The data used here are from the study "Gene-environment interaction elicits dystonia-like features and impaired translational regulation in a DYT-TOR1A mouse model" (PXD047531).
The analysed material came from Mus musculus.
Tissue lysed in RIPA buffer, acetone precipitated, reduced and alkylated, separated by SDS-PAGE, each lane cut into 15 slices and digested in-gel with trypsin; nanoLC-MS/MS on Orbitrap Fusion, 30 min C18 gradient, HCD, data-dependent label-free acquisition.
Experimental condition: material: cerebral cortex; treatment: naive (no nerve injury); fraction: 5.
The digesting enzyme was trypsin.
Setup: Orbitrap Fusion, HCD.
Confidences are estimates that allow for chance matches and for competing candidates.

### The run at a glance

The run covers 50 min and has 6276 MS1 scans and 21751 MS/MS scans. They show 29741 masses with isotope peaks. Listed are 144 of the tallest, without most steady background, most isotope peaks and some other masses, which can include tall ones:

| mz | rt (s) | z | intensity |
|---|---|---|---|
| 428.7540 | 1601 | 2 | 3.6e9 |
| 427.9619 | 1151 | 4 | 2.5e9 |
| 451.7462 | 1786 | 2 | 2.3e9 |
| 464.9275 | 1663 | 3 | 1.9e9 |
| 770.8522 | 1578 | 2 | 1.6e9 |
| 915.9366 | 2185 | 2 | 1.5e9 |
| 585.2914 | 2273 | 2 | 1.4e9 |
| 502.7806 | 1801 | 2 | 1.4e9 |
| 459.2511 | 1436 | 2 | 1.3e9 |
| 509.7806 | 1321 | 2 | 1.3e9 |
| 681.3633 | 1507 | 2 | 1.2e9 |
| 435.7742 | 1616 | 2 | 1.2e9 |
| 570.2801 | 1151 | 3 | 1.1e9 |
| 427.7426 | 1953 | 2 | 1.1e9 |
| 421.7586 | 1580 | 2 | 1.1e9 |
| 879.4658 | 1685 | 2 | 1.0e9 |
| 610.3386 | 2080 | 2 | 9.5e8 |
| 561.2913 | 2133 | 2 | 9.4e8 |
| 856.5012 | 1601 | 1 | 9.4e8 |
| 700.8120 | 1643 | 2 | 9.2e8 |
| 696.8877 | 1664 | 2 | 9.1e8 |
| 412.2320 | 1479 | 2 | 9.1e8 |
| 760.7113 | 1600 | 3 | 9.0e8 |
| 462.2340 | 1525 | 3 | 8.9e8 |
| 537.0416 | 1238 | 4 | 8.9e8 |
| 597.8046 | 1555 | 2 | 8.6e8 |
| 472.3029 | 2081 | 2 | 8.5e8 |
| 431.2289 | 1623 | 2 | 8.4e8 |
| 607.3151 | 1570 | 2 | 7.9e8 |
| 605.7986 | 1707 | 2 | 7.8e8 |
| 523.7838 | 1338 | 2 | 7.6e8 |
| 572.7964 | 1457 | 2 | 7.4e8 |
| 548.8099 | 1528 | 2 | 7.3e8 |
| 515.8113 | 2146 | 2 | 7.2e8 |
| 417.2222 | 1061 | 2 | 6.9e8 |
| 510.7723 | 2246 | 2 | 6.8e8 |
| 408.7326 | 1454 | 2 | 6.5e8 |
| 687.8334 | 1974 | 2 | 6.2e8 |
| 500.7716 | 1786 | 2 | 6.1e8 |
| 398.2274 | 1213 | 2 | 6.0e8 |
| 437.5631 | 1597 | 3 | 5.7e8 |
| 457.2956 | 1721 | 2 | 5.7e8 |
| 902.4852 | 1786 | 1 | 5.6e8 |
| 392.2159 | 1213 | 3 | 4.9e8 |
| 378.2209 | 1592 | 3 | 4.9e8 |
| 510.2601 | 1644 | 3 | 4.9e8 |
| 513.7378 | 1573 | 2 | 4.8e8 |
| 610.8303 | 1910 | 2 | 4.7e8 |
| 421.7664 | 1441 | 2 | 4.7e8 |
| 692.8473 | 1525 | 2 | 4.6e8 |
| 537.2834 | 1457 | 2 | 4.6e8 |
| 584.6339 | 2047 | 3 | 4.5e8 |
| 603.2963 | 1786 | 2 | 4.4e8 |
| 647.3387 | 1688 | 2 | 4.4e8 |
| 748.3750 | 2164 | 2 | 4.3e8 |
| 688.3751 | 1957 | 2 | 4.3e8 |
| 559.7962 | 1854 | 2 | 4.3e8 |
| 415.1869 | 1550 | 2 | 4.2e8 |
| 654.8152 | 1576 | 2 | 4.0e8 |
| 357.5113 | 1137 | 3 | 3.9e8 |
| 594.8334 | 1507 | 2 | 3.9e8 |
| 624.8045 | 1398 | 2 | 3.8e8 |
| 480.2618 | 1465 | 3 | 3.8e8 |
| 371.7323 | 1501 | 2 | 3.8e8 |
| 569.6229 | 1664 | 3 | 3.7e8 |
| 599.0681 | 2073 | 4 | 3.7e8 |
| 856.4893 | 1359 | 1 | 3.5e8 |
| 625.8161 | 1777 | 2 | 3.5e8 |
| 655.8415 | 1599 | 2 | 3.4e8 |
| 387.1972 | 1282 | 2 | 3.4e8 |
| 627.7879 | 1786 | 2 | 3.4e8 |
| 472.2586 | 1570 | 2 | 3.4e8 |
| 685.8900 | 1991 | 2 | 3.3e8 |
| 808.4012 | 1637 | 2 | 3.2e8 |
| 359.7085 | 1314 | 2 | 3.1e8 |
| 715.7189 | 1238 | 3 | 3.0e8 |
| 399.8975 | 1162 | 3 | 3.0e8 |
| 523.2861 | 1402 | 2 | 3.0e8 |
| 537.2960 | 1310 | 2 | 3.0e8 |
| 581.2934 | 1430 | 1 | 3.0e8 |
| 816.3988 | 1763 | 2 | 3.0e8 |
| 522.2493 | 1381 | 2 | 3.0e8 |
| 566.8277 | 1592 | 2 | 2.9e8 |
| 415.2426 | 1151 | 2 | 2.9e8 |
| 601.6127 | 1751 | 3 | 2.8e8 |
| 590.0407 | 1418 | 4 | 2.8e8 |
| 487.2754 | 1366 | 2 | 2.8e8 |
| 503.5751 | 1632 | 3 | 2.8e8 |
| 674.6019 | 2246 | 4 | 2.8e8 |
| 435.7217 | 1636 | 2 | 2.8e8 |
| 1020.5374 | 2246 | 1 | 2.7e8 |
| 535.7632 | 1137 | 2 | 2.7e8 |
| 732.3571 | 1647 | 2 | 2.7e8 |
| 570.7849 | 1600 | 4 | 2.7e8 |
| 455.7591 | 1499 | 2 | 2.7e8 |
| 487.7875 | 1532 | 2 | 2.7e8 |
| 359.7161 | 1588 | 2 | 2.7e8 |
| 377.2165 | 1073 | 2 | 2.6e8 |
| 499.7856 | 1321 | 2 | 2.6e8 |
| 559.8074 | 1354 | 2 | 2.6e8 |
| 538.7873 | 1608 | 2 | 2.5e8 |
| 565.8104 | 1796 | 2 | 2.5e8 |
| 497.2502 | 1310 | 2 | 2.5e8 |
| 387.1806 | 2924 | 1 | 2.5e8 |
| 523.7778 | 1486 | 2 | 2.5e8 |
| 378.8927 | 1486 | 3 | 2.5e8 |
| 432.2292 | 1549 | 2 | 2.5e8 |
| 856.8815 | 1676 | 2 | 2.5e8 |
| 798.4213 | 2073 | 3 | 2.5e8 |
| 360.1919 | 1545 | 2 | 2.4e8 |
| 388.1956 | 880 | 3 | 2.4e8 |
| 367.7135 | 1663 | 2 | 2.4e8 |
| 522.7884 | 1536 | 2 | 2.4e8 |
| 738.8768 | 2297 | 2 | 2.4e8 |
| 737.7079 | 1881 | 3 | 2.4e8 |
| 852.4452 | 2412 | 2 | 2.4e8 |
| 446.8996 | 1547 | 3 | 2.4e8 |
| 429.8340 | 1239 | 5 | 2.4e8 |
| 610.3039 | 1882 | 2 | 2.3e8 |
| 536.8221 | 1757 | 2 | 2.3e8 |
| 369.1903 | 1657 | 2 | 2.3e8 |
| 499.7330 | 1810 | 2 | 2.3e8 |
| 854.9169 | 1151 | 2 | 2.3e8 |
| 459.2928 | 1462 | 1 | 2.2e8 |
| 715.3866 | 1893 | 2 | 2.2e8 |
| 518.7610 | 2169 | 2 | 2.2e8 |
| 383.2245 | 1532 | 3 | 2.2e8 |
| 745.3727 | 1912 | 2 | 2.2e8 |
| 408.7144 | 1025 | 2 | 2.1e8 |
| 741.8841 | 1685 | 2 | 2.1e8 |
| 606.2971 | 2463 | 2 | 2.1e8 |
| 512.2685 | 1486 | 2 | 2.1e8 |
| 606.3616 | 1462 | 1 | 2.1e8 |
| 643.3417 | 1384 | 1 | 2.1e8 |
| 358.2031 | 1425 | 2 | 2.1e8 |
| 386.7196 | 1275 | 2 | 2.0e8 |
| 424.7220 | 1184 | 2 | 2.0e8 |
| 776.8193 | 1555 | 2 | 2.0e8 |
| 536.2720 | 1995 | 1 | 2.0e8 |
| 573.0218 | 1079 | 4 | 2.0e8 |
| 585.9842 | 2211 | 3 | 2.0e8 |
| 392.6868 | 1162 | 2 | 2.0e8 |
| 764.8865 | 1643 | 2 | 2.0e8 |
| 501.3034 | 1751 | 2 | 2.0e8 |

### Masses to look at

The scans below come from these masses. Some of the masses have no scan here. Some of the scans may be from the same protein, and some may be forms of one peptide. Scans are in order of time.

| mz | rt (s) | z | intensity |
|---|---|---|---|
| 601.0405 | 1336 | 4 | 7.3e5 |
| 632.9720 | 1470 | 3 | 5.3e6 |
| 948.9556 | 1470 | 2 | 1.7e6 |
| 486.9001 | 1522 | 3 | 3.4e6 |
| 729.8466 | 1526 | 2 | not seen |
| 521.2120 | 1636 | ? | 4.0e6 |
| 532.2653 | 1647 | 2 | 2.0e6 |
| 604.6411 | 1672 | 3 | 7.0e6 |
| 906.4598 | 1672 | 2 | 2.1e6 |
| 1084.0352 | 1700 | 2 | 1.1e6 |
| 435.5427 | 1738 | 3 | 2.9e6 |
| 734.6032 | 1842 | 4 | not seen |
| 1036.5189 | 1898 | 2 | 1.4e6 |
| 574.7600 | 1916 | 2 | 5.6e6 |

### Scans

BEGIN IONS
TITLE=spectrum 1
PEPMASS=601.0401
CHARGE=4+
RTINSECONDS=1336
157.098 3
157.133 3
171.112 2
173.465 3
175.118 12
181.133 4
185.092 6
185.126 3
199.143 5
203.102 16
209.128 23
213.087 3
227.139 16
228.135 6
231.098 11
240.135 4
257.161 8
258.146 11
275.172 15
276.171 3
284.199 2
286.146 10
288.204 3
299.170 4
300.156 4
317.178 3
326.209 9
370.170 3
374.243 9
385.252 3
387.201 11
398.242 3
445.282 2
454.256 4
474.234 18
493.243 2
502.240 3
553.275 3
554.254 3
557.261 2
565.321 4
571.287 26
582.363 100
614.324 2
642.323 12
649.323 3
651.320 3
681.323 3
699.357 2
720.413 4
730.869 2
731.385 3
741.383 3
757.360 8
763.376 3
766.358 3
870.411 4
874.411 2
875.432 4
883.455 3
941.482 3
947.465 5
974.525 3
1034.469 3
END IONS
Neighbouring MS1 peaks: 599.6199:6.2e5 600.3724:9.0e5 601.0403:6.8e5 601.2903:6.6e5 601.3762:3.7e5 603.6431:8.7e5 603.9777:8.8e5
ID: TEEGLQGHDHKEVALDAPSPDR
P(correct): 90%
Other possibilities: -
Explained peaks: 571.29 = y5+; 474.23 = y4+; 203.10 = a2+; 175.12 = y1+; 642.32 = y6+; 387.20 = y3+; 231.10 = b2+; 286.15 = y5++; 757.36 = y7+; 300.16 = int. EGL; 213.09 = b2-H2O+; 766.36 = b14++; 370.17 = y3-NH3+; 553.28 = y5-H2O+; 554.25 = y5-NH3+; 941.48 = y9+; 284.20 = int. VAL

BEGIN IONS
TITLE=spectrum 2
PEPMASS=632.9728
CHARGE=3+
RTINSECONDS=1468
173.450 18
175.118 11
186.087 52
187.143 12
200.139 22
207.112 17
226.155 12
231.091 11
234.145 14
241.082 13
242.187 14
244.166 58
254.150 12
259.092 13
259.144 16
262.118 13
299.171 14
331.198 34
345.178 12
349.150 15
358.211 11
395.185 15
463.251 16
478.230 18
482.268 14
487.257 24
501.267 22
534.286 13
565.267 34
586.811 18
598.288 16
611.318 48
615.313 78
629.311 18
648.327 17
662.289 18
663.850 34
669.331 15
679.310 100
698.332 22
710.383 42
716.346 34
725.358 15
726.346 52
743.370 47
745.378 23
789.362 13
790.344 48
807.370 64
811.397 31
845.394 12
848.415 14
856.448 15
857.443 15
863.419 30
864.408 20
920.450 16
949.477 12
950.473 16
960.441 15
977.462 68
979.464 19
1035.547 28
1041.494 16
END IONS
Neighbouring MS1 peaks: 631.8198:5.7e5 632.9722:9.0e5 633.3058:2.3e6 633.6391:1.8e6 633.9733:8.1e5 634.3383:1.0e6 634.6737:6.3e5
ID: LKEEESFNIQNSM[+15.9949]SPK
P(correct): 99%
Other possibilities: -
Explained peaks: 679.31 = y6+; 615.31 = y6-CH4SO+; 977.46 = b8+; 807.37 = y7+; 244.17 = y2+; 790.34 = y7-NH3+; 743.37 = y7-CH4SO+; 716.35 = b6+; 331.20 = y3+; 565.27 = y5+; 863.42 = b7+; 501.27 = y5-CH4SO+; 698.33 = b6-H2O+; 478.23 = y4+; 662.29 = y6-NH3+; 629.31 = b5+; 920.45 = y8+; 349.15 = int. SFN; 395.19 = y7-H2O++; 960.44 = b8-NH3+; 482.27 = b4-H2O+; 242.19 = b2+; 789.36 = y7-H2O+; 262.12 = int. FN; 241.08 = int. EE-H2O; 259.09 = int. EE; 226.16 = y2-H2O+; 845.39 = b7-H2O+

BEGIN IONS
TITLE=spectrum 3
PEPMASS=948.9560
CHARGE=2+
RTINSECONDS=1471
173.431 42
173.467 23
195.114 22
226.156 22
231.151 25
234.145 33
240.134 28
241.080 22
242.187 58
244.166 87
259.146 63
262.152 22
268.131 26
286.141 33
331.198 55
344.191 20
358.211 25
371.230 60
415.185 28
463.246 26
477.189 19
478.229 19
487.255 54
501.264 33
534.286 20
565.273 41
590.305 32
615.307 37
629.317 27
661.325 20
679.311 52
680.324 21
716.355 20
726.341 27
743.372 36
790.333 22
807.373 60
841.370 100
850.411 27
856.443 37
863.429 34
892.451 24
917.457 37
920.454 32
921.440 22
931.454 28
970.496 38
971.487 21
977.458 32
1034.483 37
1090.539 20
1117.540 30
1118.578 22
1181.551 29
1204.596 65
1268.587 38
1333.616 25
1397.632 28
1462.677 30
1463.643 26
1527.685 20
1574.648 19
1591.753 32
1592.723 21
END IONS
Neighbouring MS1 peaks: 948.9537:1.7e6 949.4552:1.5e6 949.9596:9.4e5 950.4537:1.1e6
Same neutral mass as scan 2, at another charge and at about the same time. The peaks in common include that scan's b8+, y2+, y3+, y4+, y5+, y6+, y7+ and y8+.
ID: LKEEESFNIQNSM[+15.9949]SPK
P(correct): 99%
Other possibilities: -
Explained peaks: 244.17 = y2+; 1204.60 = y11-CH4SO+; 371.23 = b3+; 807.37 = y7+; 242.19 = b2+; 331.20 = y3+; 679.31 = y6+; 565.27 = y5+; 970.50 = y9-CH4SO+; 1268.59 = y11+; 1034.48 = y9+; 615.31 = y6-CH4SO+; 743.37 = y7-CH4SO+; 863.43 = b7+; 501.26 = y5-CH4SO+; 920.45 = y8+; 977.46 = b8+; 1462.68 = y13-CH4SO+; 1181.55 = y10+; 1397.63 = y12+; 629.32 = b5+; 226.16 = y2-H2O+; 790.33 = y7-NH3+; 716.36 = b6+; 1090.54 = b9+; 478.23 = y4+

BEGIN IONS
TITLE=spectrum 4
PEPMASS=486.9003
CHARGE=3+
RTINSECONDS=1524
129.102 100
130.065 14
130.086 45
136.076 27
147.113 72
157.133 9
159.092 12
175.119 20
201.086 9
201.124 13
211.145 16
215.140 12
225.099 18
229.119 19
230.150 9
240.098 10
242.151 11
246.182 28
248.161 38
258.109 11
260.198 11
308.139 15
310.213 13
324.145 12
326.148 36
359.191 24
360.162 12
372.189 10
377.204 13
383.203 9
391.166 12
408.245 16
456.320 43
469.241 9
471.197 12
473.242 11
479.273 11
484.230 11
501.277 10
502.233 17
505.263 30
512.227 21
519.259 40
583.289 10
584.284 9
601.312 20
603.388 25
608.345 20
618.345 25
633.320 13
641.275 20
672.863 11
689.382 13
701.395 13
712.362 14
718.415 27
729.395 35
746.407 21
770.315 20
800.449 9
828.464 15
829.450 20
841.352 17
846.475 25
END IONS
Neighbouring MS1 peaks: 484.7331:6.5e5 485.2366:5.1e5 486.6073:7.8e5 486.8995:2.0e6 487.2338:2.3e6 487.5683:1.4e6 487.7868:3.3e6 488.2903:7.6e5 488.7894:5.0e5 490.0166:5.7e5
ID: TSHWEEAIQETK
P(correct): 99%
Other possibilities: -
Explained peaks: 129.10 = y1-H2O+; 147.11 = y1+; 130.09 = y1-NH3+; 248.16 = y2+; 326.15 = b3+; 505.26 = y4+; 618.35 = y5+; 359.19 = y3-H2O+; 512.23 = b4+; 641.28 = b5+; 770.32 = b6+; 601.31 = y5-NH3+; 841.35 = b7+; 308.14 = b3-H2O+; 689.38 = y6+; 377.20 = y3+; 159.09 = imm. W; 484.23 = a4+; 230.15 = y2-H2O+
Likely also present: KQDFPLVK (2+), giving 246.18 = y2+; 372.19 = b3+; 456.32 = y4+; 519.26 = b4+; 603.39 = y5+; 718.42 = y6+; 729.40 = b6+; 828.46 = b7+; 846.48 = y7+

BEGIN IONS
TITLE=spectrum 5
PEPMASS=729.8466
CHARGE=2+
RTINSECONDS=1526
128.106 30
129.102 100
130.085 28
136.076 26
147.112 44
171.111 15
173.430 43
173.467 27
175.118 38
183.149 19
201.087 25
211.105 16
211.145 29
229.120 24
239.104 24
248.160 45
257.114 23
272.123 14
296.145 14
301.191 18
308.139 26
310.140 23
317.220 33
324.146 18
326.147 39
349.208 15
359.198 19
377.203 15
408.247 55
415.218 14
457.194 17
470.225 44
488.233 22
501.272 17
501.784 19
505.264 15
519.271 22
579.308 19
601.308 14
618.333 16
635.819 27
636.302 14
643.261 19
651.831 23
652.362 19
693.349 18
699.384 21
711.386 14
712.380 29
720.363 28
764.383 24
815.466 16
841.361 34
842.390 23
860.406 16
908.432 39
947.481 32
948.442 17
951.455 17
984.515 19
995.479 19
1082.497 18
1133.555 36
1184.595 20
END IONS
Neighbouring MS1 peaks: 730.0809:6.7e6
The same neutral mass as scan 4, at another charge and at about the same time. Shared peaks include scan 4's b3+, b7+, y1+, y2+, y3+ and y4+.
ID: TSHWEEAIQETK
P(correct): 99%
Other possibilities: -
Explained peaks: 129.10 = y1-H2O+; 248.16 = y2+; 147.11 = y1+; 326.15 = b3+; 1133.56 = y9+; 841.36 = b7+; 947.48 = y8+; 130.09 = y1-NH3+; 635.82 = y10++; 308.14 = b3-H2O+; 488.23 = y4-NH3+; 359.20 = y3-H2O+; 1082.50 = b9+; 505.26 = y4+; 377.20 = y3+; 601.31 = y5-NH3+

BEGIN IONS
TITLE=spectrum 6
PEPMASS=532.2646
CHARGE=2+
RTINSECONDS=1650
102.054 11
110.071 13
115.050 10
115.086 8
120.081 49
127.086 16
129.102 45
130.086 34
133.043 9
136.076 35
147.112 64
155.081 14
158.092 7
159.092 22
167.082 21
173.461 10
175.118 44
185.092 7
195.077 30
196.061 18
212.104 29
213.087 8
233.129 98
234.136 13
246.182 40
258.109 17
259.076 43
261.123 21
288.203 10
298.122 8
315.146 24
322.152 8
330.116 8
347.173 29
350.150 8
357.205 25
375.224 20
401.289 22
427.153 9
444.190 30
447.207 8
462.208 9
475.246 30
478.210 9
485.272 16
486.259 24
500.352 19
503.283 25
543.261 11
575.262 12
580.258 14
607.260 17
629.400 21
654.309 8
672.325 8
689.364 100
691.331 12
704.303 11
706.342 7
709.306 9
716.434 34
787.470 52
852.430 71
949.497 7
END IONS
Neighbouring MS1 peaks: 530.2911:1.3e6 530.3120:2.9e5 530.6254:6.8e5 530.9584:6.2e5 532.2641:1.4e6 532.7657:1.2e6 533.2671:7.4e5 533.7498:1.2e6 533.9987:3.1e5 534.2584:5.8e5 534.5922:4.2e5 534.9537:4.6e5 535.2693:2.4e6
ID: GGPYWQEVK
P(correct): 99%
Other possibilities: -
Explained peaks: 689.36 = y5+; 852.43 = y6+; 147.11 = y1+; 129.10 = y1-H2O+; 246.18 = y2+; 136.08 = imm. Y; 130.09 = y1-NH3+; 475.25 = y7++; 444.19 = int. WQE; 212.10 = b3+; 503.28 = y4+; 486.26 = y4-NH3+; 159.09 = imm. W; 375.22 = y3+; 485.27 = y4-H2O+; 575.26 = int. PYWQ; 704.30 = int. PYWQE; 102.05 = imm. E; 115.05 = b2+; 478.21 = int. YWQ; 447.21 = int. PYW

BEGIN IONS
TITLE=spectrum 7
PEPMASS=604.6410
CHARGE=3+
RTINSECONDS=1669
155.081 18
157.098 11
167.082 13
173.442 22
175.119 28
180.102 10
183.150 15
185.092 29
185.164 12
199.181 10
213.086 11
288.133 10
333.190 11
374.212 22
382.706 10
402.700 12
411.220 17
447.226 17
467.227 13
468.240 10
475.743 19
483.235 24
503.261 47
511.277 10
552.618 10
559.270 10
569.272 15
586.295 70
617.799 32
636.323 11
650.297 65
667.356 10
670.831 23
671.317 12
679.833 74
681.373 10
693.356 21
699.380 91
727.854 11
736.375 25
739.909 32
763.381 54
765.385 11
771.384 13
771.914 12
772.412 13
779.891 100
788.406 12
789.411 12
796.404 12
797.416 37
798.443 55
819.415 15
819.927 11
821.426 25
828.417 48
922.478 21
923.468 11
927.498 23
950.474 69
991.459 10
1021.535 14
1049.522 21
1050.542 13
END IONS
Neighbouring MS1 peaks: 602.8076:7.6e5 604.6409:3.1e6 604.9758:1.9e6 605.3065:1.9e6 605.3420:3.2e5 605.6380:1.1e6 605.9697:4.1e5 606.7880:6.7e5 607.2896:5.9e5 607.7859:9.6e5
ID: GPDGRPLQEVIM[+15.9949]EQAR
P(correct): 99%
Other possibilities: -
Explained peaks: 699.38 = y6-CH4SO+; 586.30 = y5-CH4SO+; 950.47 = b9+; 650.30 = y5+; 763.38 = y6+; 503.26 = y4+; 739.91 = y13-CH4SO++; 175.12 = y1+; 821.43 = b8+; 483.24 = b5+; 927.50 = y8-CH4SO+; 374.21 = y3+; 693.36 = b7+; 1049.52 = b10+; 922.48 = a9+; 475.74 = b9++; 155.08 = b2+; 411.22 = b8++; 819.42 = b15++; 467.23 = b9-NH3++; 772.41 = y13++ M+1; 771.91 = y13++; 402.70 = b8-NH3++

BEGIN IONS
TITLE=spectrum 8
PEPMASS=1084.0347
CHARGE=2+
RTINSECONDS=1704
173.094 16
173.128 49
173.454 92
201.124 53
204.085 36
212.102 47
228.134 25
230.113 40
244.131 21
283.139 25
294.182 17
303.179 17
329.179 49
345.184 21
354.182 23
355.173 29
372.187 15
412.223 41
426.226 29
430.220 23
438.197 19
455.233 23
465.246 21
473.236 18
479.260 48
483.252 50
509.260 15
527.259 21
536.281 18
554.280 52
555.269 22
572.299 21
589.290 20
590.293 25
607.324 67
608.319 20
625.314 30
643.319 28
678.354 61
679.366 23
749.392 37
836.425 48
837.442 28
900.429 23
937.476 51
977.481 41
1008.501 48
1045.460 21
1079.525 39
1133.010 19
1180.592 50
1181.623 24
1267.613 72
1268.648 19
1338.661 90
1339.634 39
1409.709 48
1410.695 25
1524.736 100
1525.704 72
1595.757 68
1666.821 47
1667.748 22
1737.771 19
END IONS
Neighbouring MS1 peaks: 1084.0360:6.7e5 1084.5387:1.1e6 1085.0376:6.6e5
ID: not identified

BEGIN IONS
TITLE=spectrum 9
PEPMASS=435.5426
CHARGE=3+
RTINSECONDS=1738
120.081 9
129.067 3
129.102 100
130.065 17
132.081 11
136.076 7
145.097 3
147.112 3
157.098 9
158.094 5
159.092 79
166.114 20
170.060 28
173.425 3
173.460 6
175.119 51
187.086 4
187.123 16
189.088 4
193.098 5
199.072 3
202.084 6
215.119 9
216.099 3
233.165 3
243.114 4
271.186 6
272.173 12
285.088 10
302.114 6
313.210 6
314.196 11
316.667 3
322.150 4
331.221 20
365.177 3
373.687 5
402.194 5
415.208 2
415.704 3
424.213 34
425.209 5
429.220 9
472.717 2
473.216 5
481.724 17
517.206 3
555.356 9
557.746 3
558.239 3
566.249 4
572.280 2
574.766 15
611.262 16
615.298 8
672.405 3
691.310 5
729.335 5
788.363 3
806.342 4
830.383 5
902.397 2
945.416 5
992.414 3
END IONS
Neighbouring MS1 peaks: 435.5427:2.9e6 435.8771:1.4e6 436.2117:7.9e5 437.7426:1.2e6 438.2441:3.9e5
ID: GVWDTNWDRR
P(correct): 99%
Other possibilities: -
Explained peaks: 129.10 = a2+; 159.09 = imm. W; 175.12 = y1+; 424.21 = y6++; 166.11 = y2++; 331.22 = y2+; 481.72 = y7++; 574.77 = y8++; 314.20 = y2-NH3+; 157.10 = b2+; 429.22 = y3-NH3+; 615.30 = y4-NH3+; 302.11 = int. WD; 313.21 = y2-H2O+; 373.69 = y5++; 473.22 = y7-NH3++; 158.09 = y1-NH3+; 945.42 = y7-NH3+; 566.25 = y8-NH3++; 216.10 = int. TN; 517.21 = int. WDTN; 316.67 = y4++; 365.18 = y5-NH3++; 415.70 = y6-NH3++; 415.21 = y6-H2O++; 472.72 = y7-H2O++

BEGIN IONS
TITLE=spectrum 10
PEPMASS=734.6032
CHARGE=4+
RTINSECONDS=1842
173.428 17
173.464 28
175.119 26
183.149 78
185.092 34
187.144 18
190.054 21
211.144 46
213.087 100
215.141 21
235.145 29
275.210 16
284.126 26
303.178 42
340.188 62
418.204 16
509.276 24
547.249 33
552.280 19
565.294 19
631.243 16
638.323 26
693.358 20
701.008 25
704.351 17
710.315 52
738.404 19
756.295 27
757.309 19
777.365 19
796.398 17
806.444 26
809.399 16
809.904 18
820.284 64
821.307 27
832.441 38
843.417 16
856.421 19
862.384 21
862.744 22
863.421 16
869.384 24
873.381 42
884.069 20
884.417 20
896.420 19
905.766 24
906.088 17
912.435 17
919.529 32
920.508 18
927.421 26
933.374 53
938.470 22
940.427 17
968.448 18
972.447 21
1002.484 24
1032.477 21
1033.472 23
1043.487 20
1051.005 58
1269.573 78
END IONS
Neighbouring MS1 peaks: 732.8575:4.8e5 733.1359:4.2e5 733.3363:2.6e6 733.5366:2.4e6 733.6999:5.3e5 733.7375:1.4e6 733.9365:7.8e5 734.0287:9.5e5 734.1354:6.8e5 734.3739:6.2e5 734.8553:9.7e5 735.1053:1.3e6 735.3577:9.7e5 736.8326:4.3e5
ID: [+26.0157]-EGAPIEPDPPVSHWKPEAVYYEDGAR
P(correct): 90%
Other possibilities: -
Explained peaks: 213.09 = b2+; 1269.57 = y11+; 340.19 = int. PIE; 1051.01 = y18++; 710.32 = y6+; 873.38 = y7+; 303.18 = y3+; 185.09 = a2+; 547.25 = y5+; 284.13 = b3+; 175.12 = y1+; 701.01 = y18+++; 1002.48 = y17++; 972.45 = y8+; 1043.49 = y9+; 704.35 = int. PPVSHW; 418.20 = y4+

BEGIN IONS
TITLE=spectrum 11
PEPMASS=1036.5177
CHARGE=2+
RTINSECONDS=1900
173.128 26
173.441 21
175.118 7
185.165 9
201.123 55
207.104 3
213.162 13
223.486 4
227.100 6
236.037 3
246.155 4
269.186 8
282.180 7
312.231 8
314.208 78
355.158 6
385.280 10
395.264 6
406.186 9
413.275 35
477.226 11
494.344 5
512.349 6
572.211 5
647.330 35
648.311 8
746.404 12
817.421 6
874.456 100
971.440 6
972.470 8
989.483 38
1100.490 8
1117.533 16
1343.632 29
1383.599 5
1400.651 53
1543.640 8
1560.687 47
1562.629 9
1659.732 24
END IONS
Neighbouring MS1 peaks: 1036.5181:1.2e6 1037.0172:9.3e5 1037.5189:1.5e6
ID: unidentified

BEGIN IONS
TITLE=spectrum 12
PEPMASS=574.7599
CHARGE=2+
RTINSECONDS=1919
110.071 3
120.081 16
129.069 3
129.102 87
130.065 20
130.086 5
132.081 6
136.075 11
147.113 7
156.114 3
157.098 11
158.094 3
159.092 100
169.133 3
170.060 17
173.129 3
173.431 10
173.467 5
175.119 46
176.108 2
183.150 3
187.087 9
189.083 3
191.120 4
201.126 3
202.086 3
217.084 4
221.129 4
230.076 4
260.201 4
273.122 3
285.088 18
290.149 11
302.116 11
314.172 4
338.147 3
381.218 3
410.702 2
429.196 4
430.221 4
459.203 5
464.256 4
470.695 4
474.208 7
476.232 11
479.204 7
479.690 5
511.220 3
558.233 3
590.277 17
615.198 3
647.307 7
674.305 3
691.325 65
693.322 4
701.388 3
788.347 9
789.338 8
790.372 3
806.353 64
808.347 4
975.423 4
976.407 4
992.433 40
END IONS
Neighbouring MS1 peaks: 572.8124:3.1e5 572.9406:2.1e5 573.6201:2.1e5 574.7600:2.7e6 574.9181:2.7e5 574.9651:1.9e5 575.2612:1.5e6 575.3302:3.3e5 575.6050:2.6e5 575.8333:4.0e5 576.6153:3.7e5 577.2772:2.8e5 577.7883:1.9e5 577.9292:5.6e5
ID: GVWDTNWDR
P(correct): 99%
Other possibilities: -
Explained peaks: 159.09 = imm. W; 129.10 = a2+; 691.33 = y5+; 806.35 = y6+; 175.12 = y1+; 992.43 = y7+; 590.28 = y4+; 157.10 = b2+; 302.12 = int. WD; 476.23 = y3+; 290.15 = y2+; 788.35 = y6-H2O+; 789.34 = y6-NH3+; 459.20 = y3-NH3+; 217.08 = int. DT; 674.31 = y5-NH3+; 273.12 = y2-NH3+; 158.09 = y1-NH3+

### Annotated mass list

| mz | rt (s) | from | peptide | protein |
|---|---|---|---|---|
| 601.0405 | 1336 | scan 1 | TEEGLQGHDHKEVALDAPSPDR | Ndufaf1 |
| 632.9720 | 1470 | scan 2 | LKEEESFNIQNSM[+15.9949]SPK | Cspg5 (or a close relative) |
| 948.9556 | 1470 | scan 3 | LKEEESFNIQNSM[+15.9949]SPK | Cspg5 (or a close relative) |
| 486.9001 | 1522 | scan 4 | TSHWEEAIQETK | Nanp |
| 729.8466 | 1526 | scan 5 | TSHWEEAIQETK | Nanp |
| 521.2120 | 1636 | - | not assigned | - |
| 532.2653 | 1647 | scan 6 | GGPYWQEVK | Ndufaf1 |
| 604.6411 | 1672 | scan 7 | GPDGRPLQEVIM[+15.9949]EQAR | Ndufaf1 |
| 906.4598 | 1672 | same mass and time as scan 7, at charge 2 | GPDGRPLQEVIM[+15.9949]EQAR | Ndufaf1 |
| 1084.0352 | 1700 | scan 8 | not assigned | - |
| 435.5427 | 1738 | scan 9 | GVWDTNWDRR | Pgam5 |
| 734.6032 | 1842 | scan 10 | [+26.0157]-EGAPIEPDPPVSHWKPEAVYYEDGAR | a variant or close relative of Pgam5 |
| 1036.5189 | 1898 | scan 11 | not assigned | - |
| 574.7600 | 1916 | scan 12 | GVWDTNWDR | Pgam5 |

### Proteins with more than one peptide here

- Scans 1, 6 and 7: 3 peptides of Complex I intermediate-associated protein 30, mitochondrial (Ndufaf1, Q9CWX2). These scans cover residues 56-77, 108-123 and 246-254 of its 328 residues.
- Scans 9, 10 and 12: 3 peptides of Serine/threonine-protein phosphatase PGAM5, mitochondrial (Pgam5, Q8BX10) or of its close relatives.